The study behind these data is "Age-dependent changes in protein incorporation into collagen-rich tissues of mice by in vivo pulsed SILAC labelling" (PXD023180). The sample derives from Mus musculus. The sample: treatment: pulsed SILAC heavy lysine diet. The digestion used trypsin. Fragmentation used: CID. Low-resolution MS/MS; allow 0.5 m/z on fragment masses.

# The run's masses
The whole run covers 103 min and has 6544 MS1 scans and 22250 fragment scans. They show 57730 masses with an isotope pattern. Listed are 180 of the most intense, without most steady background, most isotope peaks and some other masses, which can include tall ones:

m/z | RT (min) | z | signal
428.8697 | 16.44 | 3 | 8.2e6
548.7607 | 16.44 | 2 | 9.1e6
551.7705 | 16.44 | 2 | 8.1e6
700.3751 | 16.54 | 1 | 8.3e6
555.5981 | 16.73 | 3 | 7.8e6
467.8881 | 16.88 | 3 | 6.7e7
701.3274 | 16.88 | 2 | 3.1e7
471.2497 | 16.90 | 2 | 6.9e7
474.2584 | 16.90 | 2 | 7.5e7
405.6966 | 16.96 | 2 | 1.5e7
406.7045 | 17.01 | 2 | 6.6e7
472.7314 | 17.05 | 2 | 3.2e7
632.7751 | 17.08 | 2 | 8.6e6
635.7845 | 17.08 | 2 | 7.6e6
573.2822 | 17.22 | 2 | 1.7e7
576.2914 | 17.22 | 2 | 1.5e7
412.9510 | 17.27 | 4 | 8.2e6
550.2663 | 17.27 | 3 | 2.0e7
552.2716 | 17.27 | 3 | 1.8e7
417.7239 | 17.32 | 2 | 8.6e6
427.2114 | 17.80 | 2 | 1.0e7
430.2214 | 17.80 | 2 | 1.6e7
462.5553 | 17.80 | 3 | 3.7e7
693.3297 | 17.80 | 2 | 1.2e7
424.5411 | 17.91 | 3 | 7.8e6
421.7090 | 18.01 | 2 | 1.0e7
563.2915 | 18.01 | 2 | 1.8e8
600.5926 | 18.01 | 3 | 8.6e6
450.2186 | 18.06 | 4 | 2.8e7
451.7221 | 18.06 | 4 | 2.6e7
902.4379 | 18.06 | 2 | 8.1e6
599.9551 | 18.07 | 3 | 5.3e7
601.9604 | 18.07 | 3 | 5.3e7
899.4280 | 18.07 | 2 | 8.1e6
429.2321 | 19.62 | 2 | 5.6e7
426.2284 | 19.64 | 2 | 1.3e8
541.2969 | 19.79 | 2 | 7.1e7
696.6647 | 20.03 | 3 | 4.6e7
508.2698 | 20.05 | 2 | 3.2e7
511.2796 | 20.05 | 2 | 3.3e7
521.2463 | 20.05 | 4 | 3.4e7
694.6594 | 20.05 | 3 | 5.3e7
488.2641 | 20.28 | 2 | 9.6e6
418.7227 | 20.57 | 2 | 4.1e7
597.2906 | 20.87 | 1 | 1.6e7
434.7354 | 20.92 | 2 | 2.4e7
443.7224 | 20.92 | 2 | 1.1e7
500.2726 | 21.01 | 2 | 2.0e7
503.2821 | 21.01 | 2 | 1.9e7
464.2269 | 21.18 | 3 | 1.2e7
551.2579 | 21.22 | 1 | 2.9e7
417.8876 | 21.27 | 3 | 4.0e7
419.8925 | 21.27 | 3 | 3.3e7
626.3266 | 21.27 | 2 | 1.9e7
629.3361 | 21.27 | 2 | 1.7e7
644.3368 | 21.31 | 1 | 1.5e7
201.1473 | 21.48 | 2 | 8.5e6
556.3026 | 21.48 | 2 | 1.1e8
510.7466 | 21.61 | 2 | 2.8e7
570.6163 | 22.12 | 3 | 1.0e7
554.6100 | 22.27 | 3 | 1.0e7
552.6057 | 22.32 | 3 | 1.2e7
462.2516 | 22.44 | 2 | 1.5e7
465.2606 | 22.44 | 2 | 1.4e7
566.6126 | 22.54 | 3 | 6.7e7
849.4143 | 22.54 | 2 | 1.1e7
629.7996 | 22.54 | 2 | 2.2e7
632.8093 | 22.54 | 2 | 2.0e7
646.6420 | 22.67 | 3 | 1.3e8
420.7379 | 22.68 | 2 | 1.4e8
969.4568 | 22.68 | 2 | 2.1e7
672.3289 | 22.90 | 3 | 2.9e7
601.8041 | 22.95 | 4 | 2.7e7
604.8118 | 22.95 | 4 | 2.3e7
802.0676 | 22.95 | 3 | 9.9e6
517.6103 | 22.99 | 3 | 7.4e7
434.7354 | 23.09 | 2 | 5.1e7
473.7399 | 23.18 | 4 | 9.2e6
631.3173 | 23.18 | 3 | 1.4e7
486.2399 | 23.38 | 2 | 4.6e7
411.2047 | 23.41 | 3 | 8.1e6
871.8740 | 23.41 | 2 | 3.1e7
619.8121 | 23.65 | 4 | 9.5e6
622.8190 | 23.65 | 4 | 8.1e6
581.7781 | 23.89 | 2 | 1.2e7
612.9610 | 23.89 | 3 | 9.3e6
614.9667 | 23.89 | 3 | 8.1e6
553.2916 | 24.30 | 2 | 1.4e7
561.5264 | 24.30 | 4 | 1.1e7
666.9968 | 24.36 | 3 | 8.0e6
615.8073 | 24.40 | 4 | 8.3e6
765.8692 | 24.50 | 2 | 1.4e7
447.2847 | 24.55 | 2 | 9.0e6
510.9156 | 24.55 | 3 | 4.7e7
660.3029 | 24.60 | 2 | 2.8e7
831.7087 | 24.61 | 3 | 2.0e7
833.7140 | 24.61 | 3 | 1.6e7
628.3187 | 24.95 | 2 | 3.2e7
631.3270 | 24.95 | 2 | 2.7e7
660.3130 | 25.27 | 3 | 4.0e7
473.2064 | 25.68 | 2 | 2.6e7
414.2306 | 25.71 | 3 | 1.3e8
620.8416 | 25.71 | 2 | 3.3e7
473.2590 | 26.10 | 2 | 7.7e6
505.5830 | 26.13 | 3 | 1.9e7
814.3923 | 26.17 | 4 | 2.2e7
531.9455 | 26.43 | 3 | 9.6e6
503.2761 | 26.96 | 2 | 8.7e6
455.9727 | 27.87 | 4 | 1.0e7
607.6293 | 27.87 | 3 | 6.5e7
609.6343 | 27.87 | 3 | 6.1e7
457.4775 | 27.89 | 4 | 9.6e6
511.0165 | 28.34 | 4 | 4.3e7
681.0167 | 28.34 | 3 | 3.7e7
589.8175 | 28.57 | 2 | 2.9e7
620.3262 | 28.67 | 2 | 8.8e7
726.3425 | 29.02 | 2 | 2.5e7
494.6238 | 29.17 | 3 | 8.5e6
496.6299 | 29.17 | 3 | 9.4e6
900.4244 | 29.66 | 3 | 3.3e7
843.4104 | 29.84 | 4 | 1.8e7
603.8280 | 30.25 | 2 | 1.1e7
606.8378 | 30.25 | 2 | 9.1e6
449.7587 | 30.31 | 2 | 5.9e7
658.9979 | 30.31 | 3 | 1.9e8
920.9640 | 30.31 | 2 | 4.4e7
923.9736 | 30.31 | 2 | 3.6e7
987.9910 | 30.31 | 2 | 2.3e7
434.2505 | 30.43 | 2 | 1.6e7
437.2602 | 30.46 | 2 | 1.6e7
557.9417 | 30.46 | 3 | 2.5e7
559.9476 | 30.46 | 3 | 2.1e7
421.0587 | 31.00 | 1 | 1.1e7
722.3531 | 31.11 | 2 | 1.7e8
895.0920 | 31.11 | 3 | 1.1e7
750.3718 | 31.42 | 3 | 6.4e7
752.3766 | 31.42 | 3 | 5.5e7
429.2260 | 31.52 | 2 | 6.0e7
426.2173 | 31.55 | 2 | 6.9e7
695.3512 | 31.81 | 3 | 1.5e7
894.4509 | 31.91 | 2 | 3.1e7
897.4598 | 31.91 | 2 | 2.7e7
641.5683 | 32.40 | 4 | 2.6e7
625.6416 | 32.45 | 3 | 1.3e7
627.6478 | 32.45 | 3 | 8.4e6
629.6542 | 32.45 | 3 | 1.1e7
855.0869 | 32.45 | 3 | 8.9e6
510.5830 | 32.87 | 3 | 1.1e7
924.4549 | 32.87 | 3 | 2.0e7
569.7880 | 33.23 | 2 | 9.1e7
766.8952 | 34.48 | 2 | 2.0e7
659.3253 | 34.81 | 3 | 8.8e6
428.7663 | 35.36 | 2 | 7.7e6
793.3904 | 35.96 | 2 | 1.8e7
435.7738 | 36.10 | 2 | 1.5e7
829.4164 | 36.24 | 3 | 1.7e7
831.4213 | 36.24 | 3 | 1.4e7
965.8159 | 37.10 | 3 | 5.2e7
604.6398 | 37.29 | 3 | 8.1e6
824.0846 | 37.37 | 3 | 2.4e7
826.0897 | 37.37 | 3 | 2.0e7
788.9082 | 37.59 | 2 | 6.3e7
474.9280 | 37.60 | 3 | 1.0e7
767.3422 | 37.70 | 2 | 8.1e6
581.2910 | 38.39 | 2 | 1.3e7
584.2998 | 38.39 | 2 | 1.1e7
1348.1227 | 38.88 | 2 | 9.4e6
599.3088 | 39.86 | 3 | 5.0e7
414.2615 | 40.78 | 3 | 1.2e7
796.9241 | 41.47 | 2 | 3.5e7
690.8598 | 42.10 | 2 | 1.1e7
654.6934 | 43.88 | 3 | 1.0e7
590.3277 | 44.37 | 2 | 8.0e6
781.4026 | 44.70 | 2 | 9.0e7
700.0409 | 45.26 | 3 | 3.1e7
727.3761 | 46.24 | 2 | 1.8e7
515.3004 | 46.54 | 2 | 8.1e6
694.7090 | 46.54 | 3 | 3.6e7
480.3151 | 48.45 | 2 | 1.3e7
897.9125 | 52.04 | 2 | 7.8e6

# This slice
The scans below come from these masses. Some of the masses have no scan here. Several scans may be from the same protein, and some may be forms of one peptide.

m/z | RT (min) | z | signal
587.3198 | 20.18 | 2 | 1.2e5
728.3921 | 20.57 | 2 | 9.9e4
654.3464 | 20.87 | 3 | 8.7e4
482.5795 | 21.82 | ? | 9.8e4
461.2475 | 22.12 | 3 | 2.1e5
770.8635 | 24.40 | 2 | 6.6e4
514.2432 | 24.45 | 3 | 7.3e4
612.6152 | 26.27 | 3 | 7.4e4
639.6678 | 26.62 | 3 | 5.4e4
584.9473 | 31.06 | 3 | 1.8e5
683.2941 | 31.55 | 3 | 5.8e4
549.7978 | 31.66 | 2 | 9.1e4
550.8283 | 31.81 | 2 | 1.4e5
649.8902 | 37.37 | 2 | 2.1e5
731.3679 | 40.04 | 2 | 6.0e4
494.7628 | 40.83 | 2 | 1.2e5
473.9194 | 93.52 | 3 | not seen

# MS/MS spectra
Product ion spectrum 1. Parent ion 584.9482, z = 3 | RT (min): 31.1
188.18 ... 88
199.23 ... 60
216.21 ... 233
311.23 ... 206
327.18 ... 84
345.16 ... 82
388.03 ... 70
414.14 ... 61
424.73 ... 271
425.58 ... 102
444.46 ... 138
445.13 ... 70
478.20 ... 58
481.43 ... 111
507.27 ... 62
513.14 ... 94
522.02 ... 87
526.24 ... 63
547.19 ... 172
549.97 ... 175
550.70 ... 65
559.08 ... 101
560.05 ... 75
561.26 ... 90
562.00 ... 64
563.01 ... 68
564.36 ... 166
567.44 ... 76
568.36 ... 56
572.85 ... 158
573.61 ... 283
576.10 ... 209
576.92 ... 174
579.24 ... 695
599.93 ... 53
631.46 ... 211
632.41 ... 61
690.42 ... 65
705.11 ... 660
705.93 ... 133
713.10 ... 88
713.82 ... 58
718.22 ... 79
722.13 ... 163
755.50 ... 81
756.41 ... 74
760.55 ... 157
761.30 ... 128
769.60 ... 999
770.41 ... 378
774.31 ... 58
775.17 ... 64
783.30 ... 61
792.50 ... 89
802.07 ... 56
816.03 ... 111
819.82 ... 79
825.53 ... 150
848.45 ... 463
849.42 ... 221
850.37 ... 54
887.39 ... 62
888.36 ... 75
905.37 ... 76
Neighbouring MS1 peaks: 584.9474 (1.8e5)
Explained peaks:
* 311.23 = y3 +ASK[Label:13C(6)]
* 513.14 = y5 +SD
* 848.45 = y8 +PTH
* 424.73 = y8 2+
* 481.43 = y9 2+ +I
* 549.97 = y10 2+ +H
* 631.46 = y11 2+ +Y
* 705.11 = y12 2+ +F
* 769.60 = y13 2+ +E
* 819.82 = y14 2+ +T
* 547.19 = y14 3+
* 216.21 = b2 +NT
* 345.16 = b3 +E
* 905.37 = b7
* 722.13 = b12 2+
* 760.55 = y13-H2O 2+
* 327.18 = b3-H2O
* 774.31 = b6-H2O
* 887.39 = b7-H2O
* 444.46 = b7-H2O 2+
* 188.18 = a2
* 579.24 = precursor-H2O 3+
* 849.42 = y8 iso1
Sequences that fit: {"NTEFYHIPTHSDASK[Label:13C(6)]": "99%"}
Protein: PDZ and LIM domain 5 (Pdlim5, Q9CRA2)

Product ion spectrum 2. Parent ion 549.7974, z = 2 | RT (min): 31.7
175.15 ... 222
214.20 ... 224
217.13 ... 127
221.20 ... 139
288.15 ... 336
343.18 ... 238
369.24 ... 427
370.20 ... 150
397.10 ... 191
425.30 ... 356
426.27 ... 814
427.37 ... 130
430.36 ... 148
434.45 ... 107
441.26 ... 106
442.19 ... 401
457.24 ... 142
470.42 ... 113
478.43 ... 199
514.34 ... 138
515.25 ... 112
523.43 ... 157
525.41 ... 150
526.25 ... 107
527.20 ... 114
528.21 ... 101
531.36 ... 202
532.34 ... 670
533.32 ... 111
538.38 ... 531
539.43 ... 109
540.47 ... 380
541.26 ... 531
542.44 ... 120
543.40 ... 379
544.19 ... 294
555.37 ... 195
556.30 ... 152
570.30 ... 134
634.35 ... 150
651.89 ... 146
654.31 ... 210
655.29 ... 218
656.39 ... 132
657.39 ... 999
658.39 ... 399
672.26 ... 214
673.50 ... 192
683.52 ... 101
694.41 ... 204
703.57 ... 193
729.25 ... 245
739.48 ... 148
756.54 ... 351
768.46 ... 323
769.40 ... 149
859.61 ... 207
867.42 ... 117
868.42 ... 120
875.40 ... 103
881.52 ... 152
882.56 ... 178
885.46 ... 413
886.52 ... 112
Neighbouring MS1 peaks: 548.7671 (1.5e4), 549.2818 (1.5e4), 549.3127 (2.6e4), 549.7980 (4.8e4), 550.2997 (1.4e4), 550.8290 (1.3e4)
Explained peaks:
* 570.30 = y5
* 657.39 = y6 +S
* 756.54 = y7 +V
* 885.46 = y8 +E
* 214.20 = b2 +VN
* 343.18 = b3 +E
* 875.40 = b8
* 425.30 = b4-NH3 or y4-NH3
* 442.19 = b4 or y4
* 540.47 = precursor-H2O 2+
* 658.39 = y6 iso1
* 886.52 = y8 iso1
Sequences that fit: {"VNEVSQFAAK[Label:13C(6)]": "99%"}
Protein: Spectrin alpha chain, non-erythrocytic 1 (Sptan1, P16546)

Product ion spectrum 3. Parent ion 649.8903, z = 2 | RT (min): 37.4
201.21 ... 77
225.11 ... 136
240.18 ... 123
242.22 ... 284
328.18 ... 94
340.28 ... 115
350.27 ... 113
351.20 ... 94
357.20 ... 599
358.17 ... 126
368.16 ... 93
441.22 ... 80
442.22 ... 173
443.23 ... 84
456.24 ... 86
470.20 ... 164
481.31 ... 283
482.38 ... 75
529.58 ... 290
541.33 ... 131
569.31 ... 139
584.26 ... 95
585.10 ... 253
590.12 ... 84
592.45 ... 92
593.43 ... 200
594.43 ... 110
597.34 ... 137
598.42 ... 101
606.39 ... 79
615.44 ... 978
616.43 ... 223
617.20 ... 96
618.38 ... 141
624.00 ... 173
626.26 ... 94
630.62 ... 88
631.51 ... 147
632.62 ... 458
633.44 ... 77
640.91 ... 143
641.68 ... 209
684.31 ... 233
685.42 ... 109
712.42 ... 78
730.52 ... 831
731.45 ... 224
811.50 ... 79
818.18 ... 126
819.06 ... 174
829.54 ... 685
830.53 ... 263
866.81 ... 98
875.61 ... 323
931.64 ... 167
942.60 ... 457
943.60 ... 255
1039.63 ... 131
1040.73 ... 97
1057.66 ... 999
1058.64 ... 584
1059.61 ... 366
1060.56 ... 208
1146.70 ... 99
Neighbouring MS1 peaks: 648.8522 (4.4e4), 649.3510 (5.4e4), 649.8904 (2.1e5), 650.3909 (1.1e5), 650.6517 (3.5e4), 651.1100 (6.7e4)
Explained peaks:
* 240.18 = y2 +SK[Label:13C(6)]
* 368.16 = y3 +Q
* 481.31 = y4 +L
* 615.44 = y5 +K[Label:13C(6)]
* 730.52 = y6 +D
* 829.54 = y7 +V
* 942.60 = y8 +L
* 1057.66 = y9 +D
* 529.58 = y9 2+
* 593.43 = y10 2+ +Q
* 242.22 = b2 +LQ
* 357.20 = b3 +D
* 470.20 = b4 +L
* 569.31 = b5 +V
* 684.31 = b6 +D
* 931.64 = b8 +K[Label:13C(6)]L
* 1146.70 = b10 +QS
* 350.27 = y3-H2O
* 712.42 = y6-H2O
* 811.50 = y7-H2O
* 1039.63 = y9-H2O
* 225.11 = b2-NH3
* 442.22 = a4
* 541.33 = a5
* 640.91 = precursor-H2O 2+
* 358.17 = b3 iso1
* 482.38 = y4 iso1
* 616.43 = y5 iso1
* 685.42 = b6 iso1
* 731.45 = y6 iso1
* 830.53 = y7 iso1
* 943.60 = y8 iso1
* 1040.73 = y9-H2O iso1
* 1058.64 = y9 iso1
Sequences that fit: {"LQDLVDK[Label:13C(6)]LQSK[Label:13C(6)]": "99%"}
Protein: Myosin-1 (Myh1, Q5SX40)

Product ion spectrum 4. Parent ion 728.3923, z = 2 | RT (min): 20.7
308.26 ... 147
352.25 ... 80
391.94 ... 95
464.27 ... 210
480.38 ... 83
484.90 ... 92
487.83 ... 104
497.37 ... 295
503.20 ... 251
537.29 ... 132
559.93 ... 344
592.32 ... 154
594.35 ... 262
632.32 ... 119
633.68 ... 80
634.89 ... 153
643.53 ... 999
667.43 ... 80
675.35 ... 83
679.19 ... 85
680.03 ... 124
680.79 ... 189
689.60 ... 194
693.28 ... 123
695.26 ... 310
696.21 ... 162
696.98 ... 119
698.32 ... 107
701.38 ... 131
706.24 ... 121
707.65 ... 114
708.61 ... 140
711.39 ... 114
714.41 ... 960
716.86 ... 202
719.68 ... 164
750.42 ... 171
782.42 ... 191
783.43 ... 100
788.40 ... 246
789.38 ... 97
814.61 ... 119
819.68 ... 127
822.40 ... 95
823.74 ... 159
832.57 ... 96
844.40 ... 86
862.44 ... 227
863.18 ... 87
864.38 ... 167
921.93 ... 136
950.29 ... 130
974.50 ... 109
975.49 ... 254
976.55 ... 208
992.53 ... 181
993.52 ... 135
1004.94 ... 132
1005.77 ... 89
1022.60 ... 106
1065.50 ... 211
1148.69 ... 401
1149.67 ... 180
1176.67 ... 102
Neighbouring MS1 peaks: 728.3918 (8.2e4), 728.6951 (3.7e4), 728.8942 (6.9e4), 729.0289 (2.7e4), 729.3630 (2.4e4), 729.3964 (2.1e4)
Explained peaks:
* 352.25 = y3 +AQK[Label:13C(6)]
* 480.38 = y4 +Q
* 594.35 = y5 +N
* 693.28 = y6 +V
* 750.42 = y7 +G
* 864.38 = y8 +N
* 992.53 = y9 +Q
* 1148.69 = y11 +GV
* 643.53 = y12 2+ +H
* 308.26 = b3 +VAH
* 464.27 = b5 +GV
* 592.32 = b6 +Q
* 862.44 = b9 +NGV
* 675.35 = y6-H2O
* 975.49 = y9-NH3
* 844.40 = b9-H2O
* 719.68 = precursor-H2O 2+
* 993.52 = y9 iso1
* 1149.67 = y11 iso1
Sequences that fit: {"VAHGVQNGVNQAQK[Label:13C(6)]": "99%"}
Protein: Suprabasin (Sbsn, Q8CIT9)

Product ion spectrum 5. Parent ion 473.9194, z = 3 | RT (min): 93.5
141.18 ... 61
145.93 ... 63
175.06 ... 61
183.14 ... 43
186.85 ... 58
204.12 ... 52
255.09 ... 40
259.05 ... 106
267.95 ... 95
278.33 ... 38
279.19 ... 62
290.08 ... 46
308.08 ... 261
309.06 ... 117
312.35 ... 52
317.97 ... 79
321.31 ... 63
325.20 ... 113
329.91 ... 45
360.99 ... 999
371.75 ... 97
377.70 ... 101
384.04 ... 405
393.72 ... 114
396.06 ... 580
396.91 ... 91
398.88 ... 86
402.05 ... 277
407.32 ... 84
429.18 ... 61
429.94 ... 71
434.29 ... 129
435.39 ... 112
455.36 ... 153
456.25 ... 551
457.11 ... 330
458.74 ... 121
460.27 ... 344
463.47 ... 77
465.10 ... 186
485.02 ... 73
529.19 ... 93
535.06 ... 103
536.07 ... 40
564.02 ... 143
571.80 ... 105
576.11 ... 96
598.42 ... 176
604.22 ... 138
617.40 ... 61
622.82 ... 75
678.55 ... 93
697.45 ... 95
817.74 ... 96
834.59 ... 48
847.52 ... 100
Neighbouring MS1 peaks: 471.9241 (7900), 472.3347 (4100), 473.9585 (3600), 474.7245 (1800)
Explained peaks:
* 141.18 = y2 2+ +QK[Label:13C(6)]
* 396.06 = y3 +D
* 393.72 = y6 2+ +IYN
* 175.06 = b3 2+ +EGR[Label:13C(6)]
* 317.97 = b5 2+ +WV
* 456.25 = b7 2+ +IY
* 321.31 = a3
* 396.91 = y3 iso1
Sequences that fit: {"EGR[Label:13C(6)]WVIYNDQK[Label:13C(6)]": "40%"}
Protein: Ubiquitin carboxyl-terminal hydrolase 5 (Usp5, P56399), if the peptide is right

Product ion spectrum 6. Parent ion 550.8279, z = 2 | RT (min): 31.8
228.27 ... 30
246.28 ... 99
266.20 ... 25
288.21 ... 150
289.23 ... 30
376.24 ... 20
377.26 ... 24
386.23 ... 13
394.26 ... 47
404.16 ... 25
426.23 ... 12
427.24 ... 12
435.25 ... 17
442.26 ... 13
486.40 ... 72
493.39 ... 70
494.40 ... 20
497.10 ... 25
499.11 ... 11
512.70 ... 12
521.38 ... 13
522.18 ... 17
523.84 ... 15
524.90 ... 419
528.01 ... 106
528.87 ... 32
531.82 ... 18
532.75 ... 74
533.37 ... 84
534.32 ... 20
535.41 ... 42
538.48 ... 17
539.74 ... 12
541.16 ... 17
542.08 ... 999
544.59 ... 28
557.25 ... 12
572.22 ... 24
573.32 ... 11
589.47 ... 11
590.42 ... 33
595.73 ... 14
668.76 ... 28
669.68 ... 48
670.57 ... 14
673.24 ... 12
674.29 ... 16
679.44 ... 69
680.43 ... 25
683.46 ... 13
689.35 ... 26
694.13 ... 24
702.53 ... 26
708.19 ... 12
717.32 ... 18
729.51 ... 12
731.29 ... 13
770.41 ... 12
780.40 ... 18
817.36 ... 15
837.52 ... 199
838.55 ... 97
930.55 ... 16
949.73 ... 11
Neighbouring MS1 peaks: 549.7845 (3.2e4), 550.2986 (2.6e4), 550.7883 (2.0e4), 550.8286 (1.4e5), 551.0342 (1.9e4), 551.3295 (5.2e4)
Explained peaks:
* 266.20 = y2 +LK[Label:13C(6)]
* 394.26 = y3 +Q
* 493.39 = y4 +V
* 837.52 = y7 +GTW
* 486.40 = y8 2+ +K[Label:13C(6)]
* 376.24 = y3-H2O
* 377.26 = y3-NH3
* 246.28 = b2-H2O
* 404.16 = b4-H2O
* 590.42 = b5-H2O
* 689.35 = b6-H2O
* 542.08 = precursor-H2O 2+
* 494.40 = y4 iso1
* 838.55 = y7 iso1
Sequences that fit: {"EK[Label:13C(6)]GTWVQLK[Label:13C(6)]": "99%"}
Protein: Large ribosomal subunit protein eL21 (Rpl21, O09167)

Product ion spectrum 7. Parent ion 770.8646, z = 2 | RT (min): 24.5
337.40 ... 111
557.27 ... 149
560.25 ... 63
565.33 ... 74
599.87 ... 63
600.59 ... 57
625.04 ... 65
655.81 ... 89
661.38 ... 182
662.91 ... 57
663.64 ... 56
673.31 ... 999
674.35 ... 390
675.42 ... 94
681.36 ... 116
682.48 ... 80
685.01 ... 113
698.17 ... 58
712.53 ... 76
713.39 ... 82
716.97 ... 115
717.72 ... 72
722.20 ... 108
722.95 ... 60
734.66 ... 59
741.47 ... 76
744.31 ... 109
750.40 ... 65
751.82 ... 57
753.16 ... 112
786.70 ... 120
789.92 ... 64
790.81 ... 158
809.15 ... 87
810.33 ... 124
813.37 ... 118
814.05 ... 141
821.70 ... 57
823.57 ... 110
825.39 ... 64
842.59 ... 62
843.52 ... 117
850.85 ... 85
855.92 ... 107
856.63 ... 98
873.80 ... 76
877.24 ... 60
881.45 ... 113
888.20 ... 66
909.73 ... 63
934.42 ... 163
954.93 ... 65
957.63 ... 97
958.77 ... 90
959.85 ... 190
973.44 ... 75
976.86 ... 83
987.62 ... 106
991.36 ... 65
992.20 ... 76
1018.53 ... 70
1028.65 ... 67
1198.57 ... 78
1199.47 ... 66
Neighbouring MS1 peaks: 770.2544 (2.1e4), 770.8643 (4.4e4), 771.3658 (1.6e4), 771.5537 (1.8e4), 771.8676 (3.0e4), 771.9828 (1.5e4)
Explained peaks:
* 681.36 = y6
* 810.33 = y7 +E
* 881.45 = y8 +A
* 1018.53 = y9 +H
* 560.25 = y10 2+ +T
* 625.04 = y11 2+ +E
* 973.44 = b8
* 713.39 = b6-H2O
Sequences that fit: {"YEETHAELEASQK[Label:13C(6)]": "90%"}
Protein: Myosin-1 (Myh1, Q5SX40) (or a close relative)

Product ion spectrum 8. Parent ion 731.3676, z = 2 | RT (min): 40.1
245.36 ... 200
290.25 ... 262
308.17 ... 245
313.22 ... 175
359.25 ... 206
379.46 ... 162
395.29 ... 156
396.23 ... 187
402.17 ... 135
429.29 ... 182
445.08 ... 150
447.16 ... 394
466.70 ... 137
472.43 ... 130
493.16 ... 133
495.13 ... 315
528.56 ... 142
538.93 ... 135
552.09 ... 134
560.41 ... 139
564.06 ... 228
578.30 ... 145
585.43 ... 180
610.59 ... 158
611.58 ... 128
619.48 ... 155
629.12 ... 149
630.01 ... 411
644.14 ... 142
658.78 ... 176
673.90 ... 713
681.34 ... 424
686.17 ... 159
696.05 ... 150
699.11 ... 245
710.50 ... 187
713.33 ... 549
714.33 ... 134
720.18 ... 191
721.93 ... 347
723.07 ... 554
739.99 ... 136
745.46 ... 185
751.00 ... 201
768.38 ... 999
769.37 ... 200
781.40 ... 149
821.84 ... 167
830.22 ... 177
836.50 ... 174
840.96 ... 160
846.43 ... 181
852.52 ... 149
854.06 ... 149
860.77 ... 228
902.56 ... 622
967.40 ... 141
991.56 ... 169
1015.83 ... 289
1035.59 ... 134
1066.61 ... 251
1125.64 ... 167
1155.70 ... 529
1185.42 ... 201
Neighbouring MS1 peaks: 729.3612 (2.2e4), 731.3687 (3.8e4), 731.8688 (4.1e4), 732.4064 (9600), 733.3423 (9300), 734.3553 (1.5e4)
Explained peaks:
* 396.23 = y3 +NEK[Label:13C(6)]
* 495.13 = y4 +V
* 681.34 = y5 +W
* 768.38 = y6 +S
* 902.56 = y7 +K[Label:13C(6)]
* 673.90 = y11 2+
* 447.16 = b4
* 781.40 = b7 +LK[Label:13C(6)]S
* 967.40 = b8 +W
* 1066.61 = b9 +V
* 721.93 = precursor-H2O 2+
* 769.37 = y6 iso1
Sequences that fit: {"DSDELK[Label:13C(6)]SWVNEK[Label:13C(6)]": "99%"}
Protein: Spectrin alpha chain, non-erythrocytic 1 (Sptan1, P16546)

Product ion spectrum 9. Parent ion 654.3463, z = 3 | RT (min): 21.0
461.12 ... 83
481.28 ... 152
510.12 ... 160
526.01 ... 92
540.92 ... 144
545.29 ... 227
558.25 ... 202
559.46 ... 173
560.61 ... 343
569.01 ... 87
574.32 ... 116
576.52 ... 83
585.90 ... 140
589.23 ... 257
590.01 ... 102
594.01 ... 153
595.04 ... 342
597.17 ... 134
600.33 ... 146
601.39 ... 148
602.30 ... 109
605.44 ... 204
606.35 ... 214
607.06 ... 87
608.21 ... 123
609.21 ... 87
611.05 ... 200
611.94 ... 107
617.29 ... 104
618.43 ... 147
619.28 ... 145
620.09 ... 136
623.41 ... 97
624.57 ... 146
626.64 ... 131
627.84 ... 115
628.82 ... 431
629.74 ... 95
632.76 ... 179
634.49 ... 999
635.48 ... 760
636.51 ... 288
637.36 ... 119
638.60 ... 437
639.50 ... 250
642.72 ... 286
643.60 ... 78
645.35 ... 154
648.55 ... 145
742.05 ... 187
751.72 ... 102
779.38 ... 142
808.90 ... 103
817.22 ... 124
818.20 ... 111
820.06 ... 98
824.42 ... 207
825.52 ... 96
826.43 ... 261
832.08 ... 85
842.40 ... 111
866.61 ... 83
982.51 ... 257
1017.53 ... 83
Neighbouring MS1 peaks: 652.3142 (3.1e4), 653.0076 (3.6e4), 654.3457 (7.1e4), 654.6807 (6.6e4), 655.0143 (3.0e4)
Explained peaks:
* 826.43 = y9
* 982.51 = y11 +GV
* 560.61 = y12 2+ +H
* 628.82 = y13 2+ +H
* 742.05 = y15 2+ +II
* 842.40 = b7
Sequences that fit: {"ETNK[Label:13C(6)]IIHHGVSQGGSEAGK[Label:13C(6)]": "85%"}
Protein: Suprabasin (Sbsn, Q8CIT9)

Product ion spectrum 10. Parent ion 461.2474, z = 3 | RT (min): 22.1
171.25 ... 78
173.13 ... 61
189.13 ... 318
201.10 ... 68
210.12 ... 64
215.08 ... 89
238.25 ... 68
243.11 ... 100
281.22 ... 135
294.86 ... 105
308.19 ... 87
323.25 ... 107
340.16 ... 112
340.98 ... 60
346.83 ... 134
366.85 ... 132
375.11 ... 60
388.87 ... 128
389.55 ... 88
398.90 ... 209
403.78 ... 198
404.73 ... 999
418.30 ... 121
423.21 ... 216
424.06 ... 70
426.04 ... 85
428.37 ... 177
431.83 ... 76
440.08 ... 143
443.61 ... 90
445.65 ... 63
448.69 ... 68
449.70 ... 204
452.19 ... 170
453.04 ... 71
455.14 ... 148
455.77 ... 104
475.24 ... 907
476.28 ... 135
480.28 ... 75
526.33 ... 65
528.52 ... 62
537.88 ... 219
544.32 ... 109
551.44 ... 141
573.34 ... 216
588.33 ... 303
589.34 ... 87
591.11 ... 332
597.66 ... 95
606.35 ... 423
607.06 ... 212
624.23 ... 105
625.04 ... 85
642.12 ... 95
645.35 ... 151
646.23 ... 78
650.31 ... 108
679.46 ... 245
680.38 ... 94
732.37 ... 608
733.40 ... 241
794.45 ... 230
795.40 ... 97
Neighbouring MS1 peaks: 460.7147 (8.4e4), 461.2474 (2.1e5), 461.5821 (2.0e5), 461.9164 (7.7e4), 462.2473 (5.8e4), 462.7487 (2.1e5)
Explained peaks:
* 210.12 = y2 +GK[Label:13C(6)]
* 281.22 = y3 +A
* 418.30 = y4 +H
* 475.24 = y5 +G
* 238.25 = y5 2+
* 588.33 = y6 +I
* 294.86 = y6 2+
* 645.35 = y7 +G
* 323.25 = y7 2+
* 732.37 = y8 +S
* 366.85 = y8 2+
* 480.28 = y10 2+ +IN
* 537.88 = y11 2+ +D
* 606.35 = y12 2+ +H
* 404.73 = y12 3+
* 642.12 = y13 2+ +A
* 308.19 = b3 +VAH
* 423.21 = b4 +D
* 650.31 = b6 +IN
* 794.45 = b8 +SG
* 551.44 = b11 2+ +IGH
* 424.06 = b4 iso1
* 476.28 = y5 iso1
* 589.34 = y6 iso1
* 646.23 = y7 iso1
* 733.40 = y8 iso1
* 795.40 = b8 iso1
Sequences that fit: {"VAHDINSGIGHAGK[Label:13C(6)]": "99%"}
Protein: a variant or close relative of Suprabasin (Sbsn, Q8CIT9)

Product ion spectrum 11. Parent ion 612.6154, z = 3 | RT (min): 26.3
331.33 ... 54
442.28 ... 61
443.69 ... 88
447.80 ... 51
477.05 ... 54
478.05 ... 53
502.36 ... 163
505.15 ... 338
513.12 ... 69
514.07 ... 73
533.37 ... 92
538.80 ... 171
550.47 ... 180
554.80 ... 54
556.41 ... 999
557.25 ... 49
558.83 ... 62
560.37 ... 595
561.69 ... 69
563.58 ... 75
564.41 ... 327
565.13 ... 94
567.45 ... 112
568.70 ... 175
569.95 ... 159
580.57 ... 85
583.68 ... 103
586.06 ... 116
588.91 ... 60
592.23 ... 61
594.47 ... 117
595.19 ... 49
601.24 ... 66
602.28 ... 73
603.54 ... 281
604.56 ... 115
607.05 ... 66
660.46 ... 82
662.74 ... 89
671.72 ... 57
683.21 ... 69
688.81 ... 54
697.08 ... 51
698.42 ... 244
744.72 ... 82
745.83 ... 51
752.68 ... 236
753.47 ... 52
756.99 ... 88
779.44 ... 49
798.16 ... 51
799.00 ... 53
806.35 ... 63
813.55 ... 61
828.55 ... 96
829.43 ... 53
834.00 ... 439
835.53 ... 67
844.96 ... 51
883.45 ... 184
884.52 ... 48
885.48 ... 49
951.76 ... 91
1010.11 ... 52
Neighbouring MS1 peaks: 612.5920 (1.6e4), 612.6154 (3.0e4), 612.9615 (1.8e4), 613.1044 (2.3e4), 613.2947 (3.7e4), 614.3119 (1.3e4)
Explained peaks:
* 698.42 = y7
* 883.45 = y9 +GQ
* 442.28 = y9 2+
* 752.68 = y15 2+
* 844.96 = y17 2+ +GQ
* 806.35 = b8
* 884.52 = y9 iso1
Sequences that fit: {"FGQGAHHAFGQGGNMADK[Label:13C(6)]": "30%"}
Protein: Suprabasin (Sbsn, Q8CIT9), if the peptide is right

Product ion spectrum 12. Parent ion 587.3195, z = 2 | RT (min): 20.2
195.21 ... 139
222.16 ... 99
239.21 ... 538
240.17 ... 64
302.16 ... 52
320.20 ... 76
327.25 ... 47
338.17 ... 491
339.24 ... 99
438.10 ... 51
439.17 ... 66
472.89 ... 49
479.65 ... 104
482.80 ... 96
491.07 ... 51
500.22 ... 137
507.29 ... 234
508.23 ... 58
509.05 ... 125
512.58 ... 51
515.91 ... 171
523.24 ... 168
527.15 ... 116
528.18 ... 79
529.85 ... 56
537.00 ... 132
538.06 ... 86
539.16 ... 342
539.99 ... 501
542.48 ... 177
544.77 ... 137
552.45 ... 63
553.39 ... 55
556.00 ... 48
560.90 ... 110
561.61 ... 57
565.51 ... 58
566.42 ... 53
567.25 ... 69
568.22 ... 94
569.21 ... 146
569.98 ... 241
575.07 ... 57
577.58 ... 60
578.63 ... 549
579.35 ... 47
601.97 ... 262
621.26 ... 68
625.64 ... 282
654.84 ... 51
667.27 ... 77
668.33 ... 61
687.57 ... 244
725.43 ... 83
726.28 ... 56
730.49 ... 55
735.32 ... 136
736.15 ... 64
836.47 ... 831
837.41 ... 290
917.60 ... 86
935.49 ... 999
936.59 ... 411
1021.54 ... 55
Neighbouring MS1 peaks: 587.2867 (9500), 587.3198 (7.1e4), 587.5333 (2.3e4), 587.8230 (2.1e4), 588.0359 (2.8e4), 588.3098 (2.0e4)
Explained peaks:
* 507.29 = y5
* 621.26 = y6 +N
* 735.32 = y7 +N
* 836.47 = y8 +T
* 935.49 = y9 +V
* 537.00 = y10 2+ +H
* 239.21 = b2 +TH
* 338.17 = b3 +V
* 439.17 = b4 +T
* 667.27 = b6 +NN
* 1021.54 = b10
* 320.20 = b3-H2O
* 578.63 = precursor-H2O 2+
* 508.23 = y5 iso1
* 736.15 = y7 iso1
* 837.41 = y8 iso1
* 936.59 = y9 iso1
Sequences that fit: {"THVTNNPGTVK[Label:13C(6)]": "99%"}
Protein: PDZ and LIM domain 5 (Pdlim5, Q9CRA2)

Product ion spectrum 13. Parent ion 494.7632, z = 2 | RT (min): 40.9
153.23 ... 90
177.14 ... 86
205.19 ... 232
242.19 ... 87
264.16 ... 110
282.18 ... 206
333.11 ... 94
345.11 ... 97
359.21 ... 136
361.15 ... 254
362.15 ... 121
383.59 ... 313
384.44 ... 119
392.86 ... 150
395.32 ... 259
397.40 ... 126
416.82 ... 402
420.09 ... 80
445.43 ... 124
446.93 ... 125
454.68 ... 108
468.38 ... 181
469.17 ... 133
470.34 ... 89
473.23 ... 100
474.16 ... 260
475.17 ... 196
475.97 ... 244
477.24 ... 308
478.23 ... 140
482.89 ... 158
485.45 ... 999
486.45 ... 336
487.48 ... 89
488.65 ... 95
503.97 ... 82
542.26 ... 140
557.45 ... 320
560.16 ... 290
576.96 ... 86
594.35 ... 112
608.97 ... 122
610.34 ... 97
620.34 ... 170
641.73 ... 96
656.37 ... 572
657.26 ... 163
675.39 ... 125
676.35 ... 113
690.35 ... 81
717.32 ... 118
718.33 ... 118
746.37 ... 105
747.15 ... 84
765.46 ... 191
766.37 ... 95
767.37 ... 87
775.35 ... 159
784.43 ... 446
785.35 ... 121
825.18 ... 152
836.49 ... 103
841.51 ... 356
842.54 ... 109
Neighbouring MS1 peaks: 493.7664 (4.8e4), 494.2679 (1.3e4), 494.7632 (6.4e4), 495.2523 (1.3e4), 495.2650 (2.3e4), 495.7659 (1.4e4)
Explained peaks:
* 153.23 = y1 +K[Label:13C(6)]
* 282.18 = y2 +E
* 395.32 = y3 +L
* 542.26 = y4 +F
* 656.37 = y5 +N
* 784.43 = y6 +Q
* 392.86 = y6 2+
* 841.51 = y7 +G
* 205.19 = b2 +FG
* 333.11 = b3 +Q
* 594.35 = b5 +NF
* 836.49 = b7 +LE
* 264.16 = y2-H2O
* 690.35 = b6-NH3
* 177.14 = a2
* 485.45 = precursor-H2O 2+
* 657.26 = y5 iso1
* 785.35 = y6 iso1
* 842.54 = y7 iso1
Sequences that fit: {"FGQNFLEK[Label:13C(6)]": "99%"}
Protein: Sarcalumenin (Srl, Q7TQ48)

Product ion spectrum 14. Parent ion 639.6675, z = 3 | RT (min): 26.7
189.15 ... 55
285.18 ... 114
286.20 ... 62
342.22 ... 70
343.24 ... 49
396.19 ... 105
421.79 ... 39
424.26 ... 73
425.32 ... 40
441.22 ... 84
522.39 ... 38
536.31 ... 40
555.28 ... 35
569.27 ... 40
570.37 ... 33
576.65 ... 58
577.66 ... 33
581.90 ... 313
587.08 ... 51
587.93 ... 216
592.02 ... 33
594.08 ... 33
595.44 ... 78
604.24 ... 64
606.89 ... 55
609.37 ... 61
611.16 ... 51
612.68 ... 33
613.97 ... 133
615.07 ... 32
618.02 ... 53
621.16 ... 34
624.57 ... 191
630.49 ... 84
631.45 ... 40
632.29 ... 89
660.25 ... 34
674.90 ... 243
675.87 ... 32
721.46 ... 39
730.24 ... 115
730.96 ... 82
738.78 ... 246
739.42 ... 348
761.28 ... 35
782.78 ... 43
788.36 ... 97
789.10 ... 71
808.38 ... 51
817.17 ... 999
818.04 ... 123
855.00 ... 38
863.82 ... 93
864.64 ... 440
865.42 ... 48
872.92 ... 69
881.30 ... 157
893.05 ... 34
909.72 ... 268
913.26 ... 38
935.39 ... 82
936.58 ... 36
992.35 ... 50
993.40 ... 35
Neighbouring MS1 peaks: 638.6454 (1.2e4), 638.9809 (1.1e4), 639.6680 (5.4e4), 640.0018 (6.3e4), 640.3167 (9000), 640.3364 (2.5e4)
Explained peaks:
* 522.39 = y9 2+
* 624.57 = y11 2+ +GF
* 674.90 = y12 2+ +T
* 738.78 = y13 2+ +Q
* 788.36 = y14 2+ +V
* 817.17 = y15 2+ +G
* 881.30 = y16 2+ +Q
* 909.72 = y17 2+ +G
* 285.18 = b3 +VGQ
* 342.22 = b4 +G
* 441.22 = b5 +V
* 569.27 = b6 +Q
* 581.90 = y16-H2O 3+
* 424.26 = b5-NH3
Sequences that fit: {"VGQGVQTGFNQGQK[Label:13C(6)]EAEK[Label:13C(6)]": "99%"}
Protein: Suprabasin (Sbsn, Q8CIT9)

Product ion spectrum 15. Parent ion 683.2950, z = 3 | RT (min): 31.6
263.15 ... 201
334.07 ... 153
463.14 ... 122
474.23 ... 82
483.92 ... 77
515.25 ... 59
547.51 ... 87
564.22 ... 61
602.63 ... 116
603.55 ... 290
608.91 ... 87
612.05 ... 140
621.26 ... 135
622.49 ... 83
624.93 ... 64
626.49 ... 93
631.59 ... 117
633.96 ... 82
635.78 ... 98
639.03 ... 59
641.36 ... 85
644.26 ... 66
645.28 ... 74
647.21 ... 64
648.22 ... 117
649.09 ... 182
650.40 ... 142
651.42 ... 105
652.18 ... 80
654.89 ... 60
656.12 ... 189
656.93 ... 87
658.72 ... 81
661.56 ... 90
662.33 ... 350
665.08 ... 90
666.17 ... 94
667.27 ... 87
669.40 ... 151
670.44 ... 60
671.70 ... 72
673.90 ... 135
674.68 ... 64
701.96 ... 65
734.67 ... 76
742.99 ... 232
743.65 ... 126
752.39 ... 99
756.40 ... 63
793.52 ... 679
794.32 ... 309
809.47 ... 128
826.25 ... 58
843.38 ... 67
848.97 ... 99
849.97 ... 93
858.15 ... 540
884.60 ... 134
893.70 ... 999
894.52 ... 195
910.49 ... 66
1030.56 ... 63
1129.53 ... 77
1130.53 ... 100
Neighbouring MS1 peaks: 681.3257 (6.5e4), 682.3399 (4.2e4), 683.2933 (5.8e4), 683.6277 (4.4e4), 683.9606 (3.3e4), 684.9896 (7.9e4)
Explained peaks:
* 474.23 = y5
* 621.26 = y6 +F
* 483.92 = y9 2+ +HHA
* 612.05 = y12 2+ +QGA
* 669.40 = y13 2+ +D
* 742.99 = y14 2+ +F
* 793.52 = y15 2+ +T
* 858.15 = y16 2+ +E
* 893.70 = y17 2+ +A
* 645.28 = y18 3+ +M[Oxidation]
* 263.15 = b2 +DM[Oxidation]
* 334.07 = b3 +A
* 463.14 = b4 +E
* 564.22 = b5 +T
* 826.25 = b7 +FD
* 848.97 = y16-H2O 2+
Sequences that fit: {"DM[Oxidation]AETFDQGAHHAFGQGGR": "99%"}
Protein: Suprabasin (Sbsn, Q8CIT9)

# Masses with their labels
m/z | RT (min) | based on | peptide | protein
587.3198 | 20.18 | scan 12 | THVTNNPGTVK[Label:13C(6)] | Pdlim5
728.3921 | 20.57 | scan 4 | VAHGVQNGVNQAQK[Label:13C(6)] | Sbsn
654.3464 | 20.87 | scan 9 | ETNK[Label:13C(6)]IIHHGVSQGGSEAGK[Label:13C(6)] | Sbsn
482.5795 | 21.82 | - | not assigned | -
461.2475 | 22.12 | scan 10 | VAHDINSGIGHAGK[Label:13C(6)] | a variant or close relative of Sbsn
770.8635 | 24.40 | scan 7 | YEETHAELEASQK[Label:13C(6)] | Myh1 (or a close relative)
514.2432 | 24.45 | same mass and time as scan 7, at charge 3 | YEETHAELEASQK[Label:13C(6)] | Myh1 (or a close relative)
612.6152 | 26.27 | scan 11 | FGQGAHHAFGQGGNMADK[Label:13C(6)] (only a guess) | Sbsn, if the peptide is right
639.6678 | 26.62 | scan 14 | VGQGVQTGFNQGQK[Label:13C(6)]EAEK[Label:13C(6)] | Sbsn
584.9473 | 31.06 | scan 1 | NTEFYHIPTHSDASK[Label:13C(6)] | Pdlim5
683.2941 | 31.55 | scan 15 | DM[Oxidation]AETFDQGAHHAFGQGGR | Sbsn
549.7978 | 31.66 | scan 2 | VNEVSQFAAK[Label:13C(6)] | Sptan1
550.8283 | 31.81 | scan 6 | EK[Label:13C(6)]GTWVQLK[Label:13C(6)] | Rpl21
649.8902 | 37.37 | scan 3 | LQDLVDK[Label:13C(6)]LQSK[Label:13C(6)] | Myh1
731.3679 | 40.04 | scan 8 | DSDELK[Label:13C(6)]SWVNEK[Label:13C(6)] | Sptan1
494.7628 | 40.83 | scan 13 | FGQNFLEK[Label:13C(6)] | Srl
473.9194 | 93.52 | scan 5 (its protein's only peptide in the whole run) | EGR[Label:13C(6)]WVIYNDQK[Label:13C(6)] (only a guess) | Usp5, if the peptide is right (rests on one peptide)

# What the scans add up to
- Scans 1 and 12: 2 peptides of PDZ and LIM domain 5 (Pdlim5, Q9CRA2). These scans cover residues 99-109 and 124-138 of its 214 residues.
- Scans 2 and 8: 2 peptides of Spectrin alpha chain, non-erythrocytic 1 (Sptan1, P16546). These scans cover residues 205-214 and 581-592 of its 2472 residues.
- Scans 3 and 7: 2 peptides of Myosin-1 (Myh1, Q5SX40). These scans cover residues 1467-1479 and 1871-1881 of its 1942 residues. 1 of the peptides could also come from a close relative.
- Scans 4, 9, 10, 14 and 15: 5 peptides of Suprabasin (Sbsn, Q8CIT9) or of its close relatives. Scan 11 may belong here too.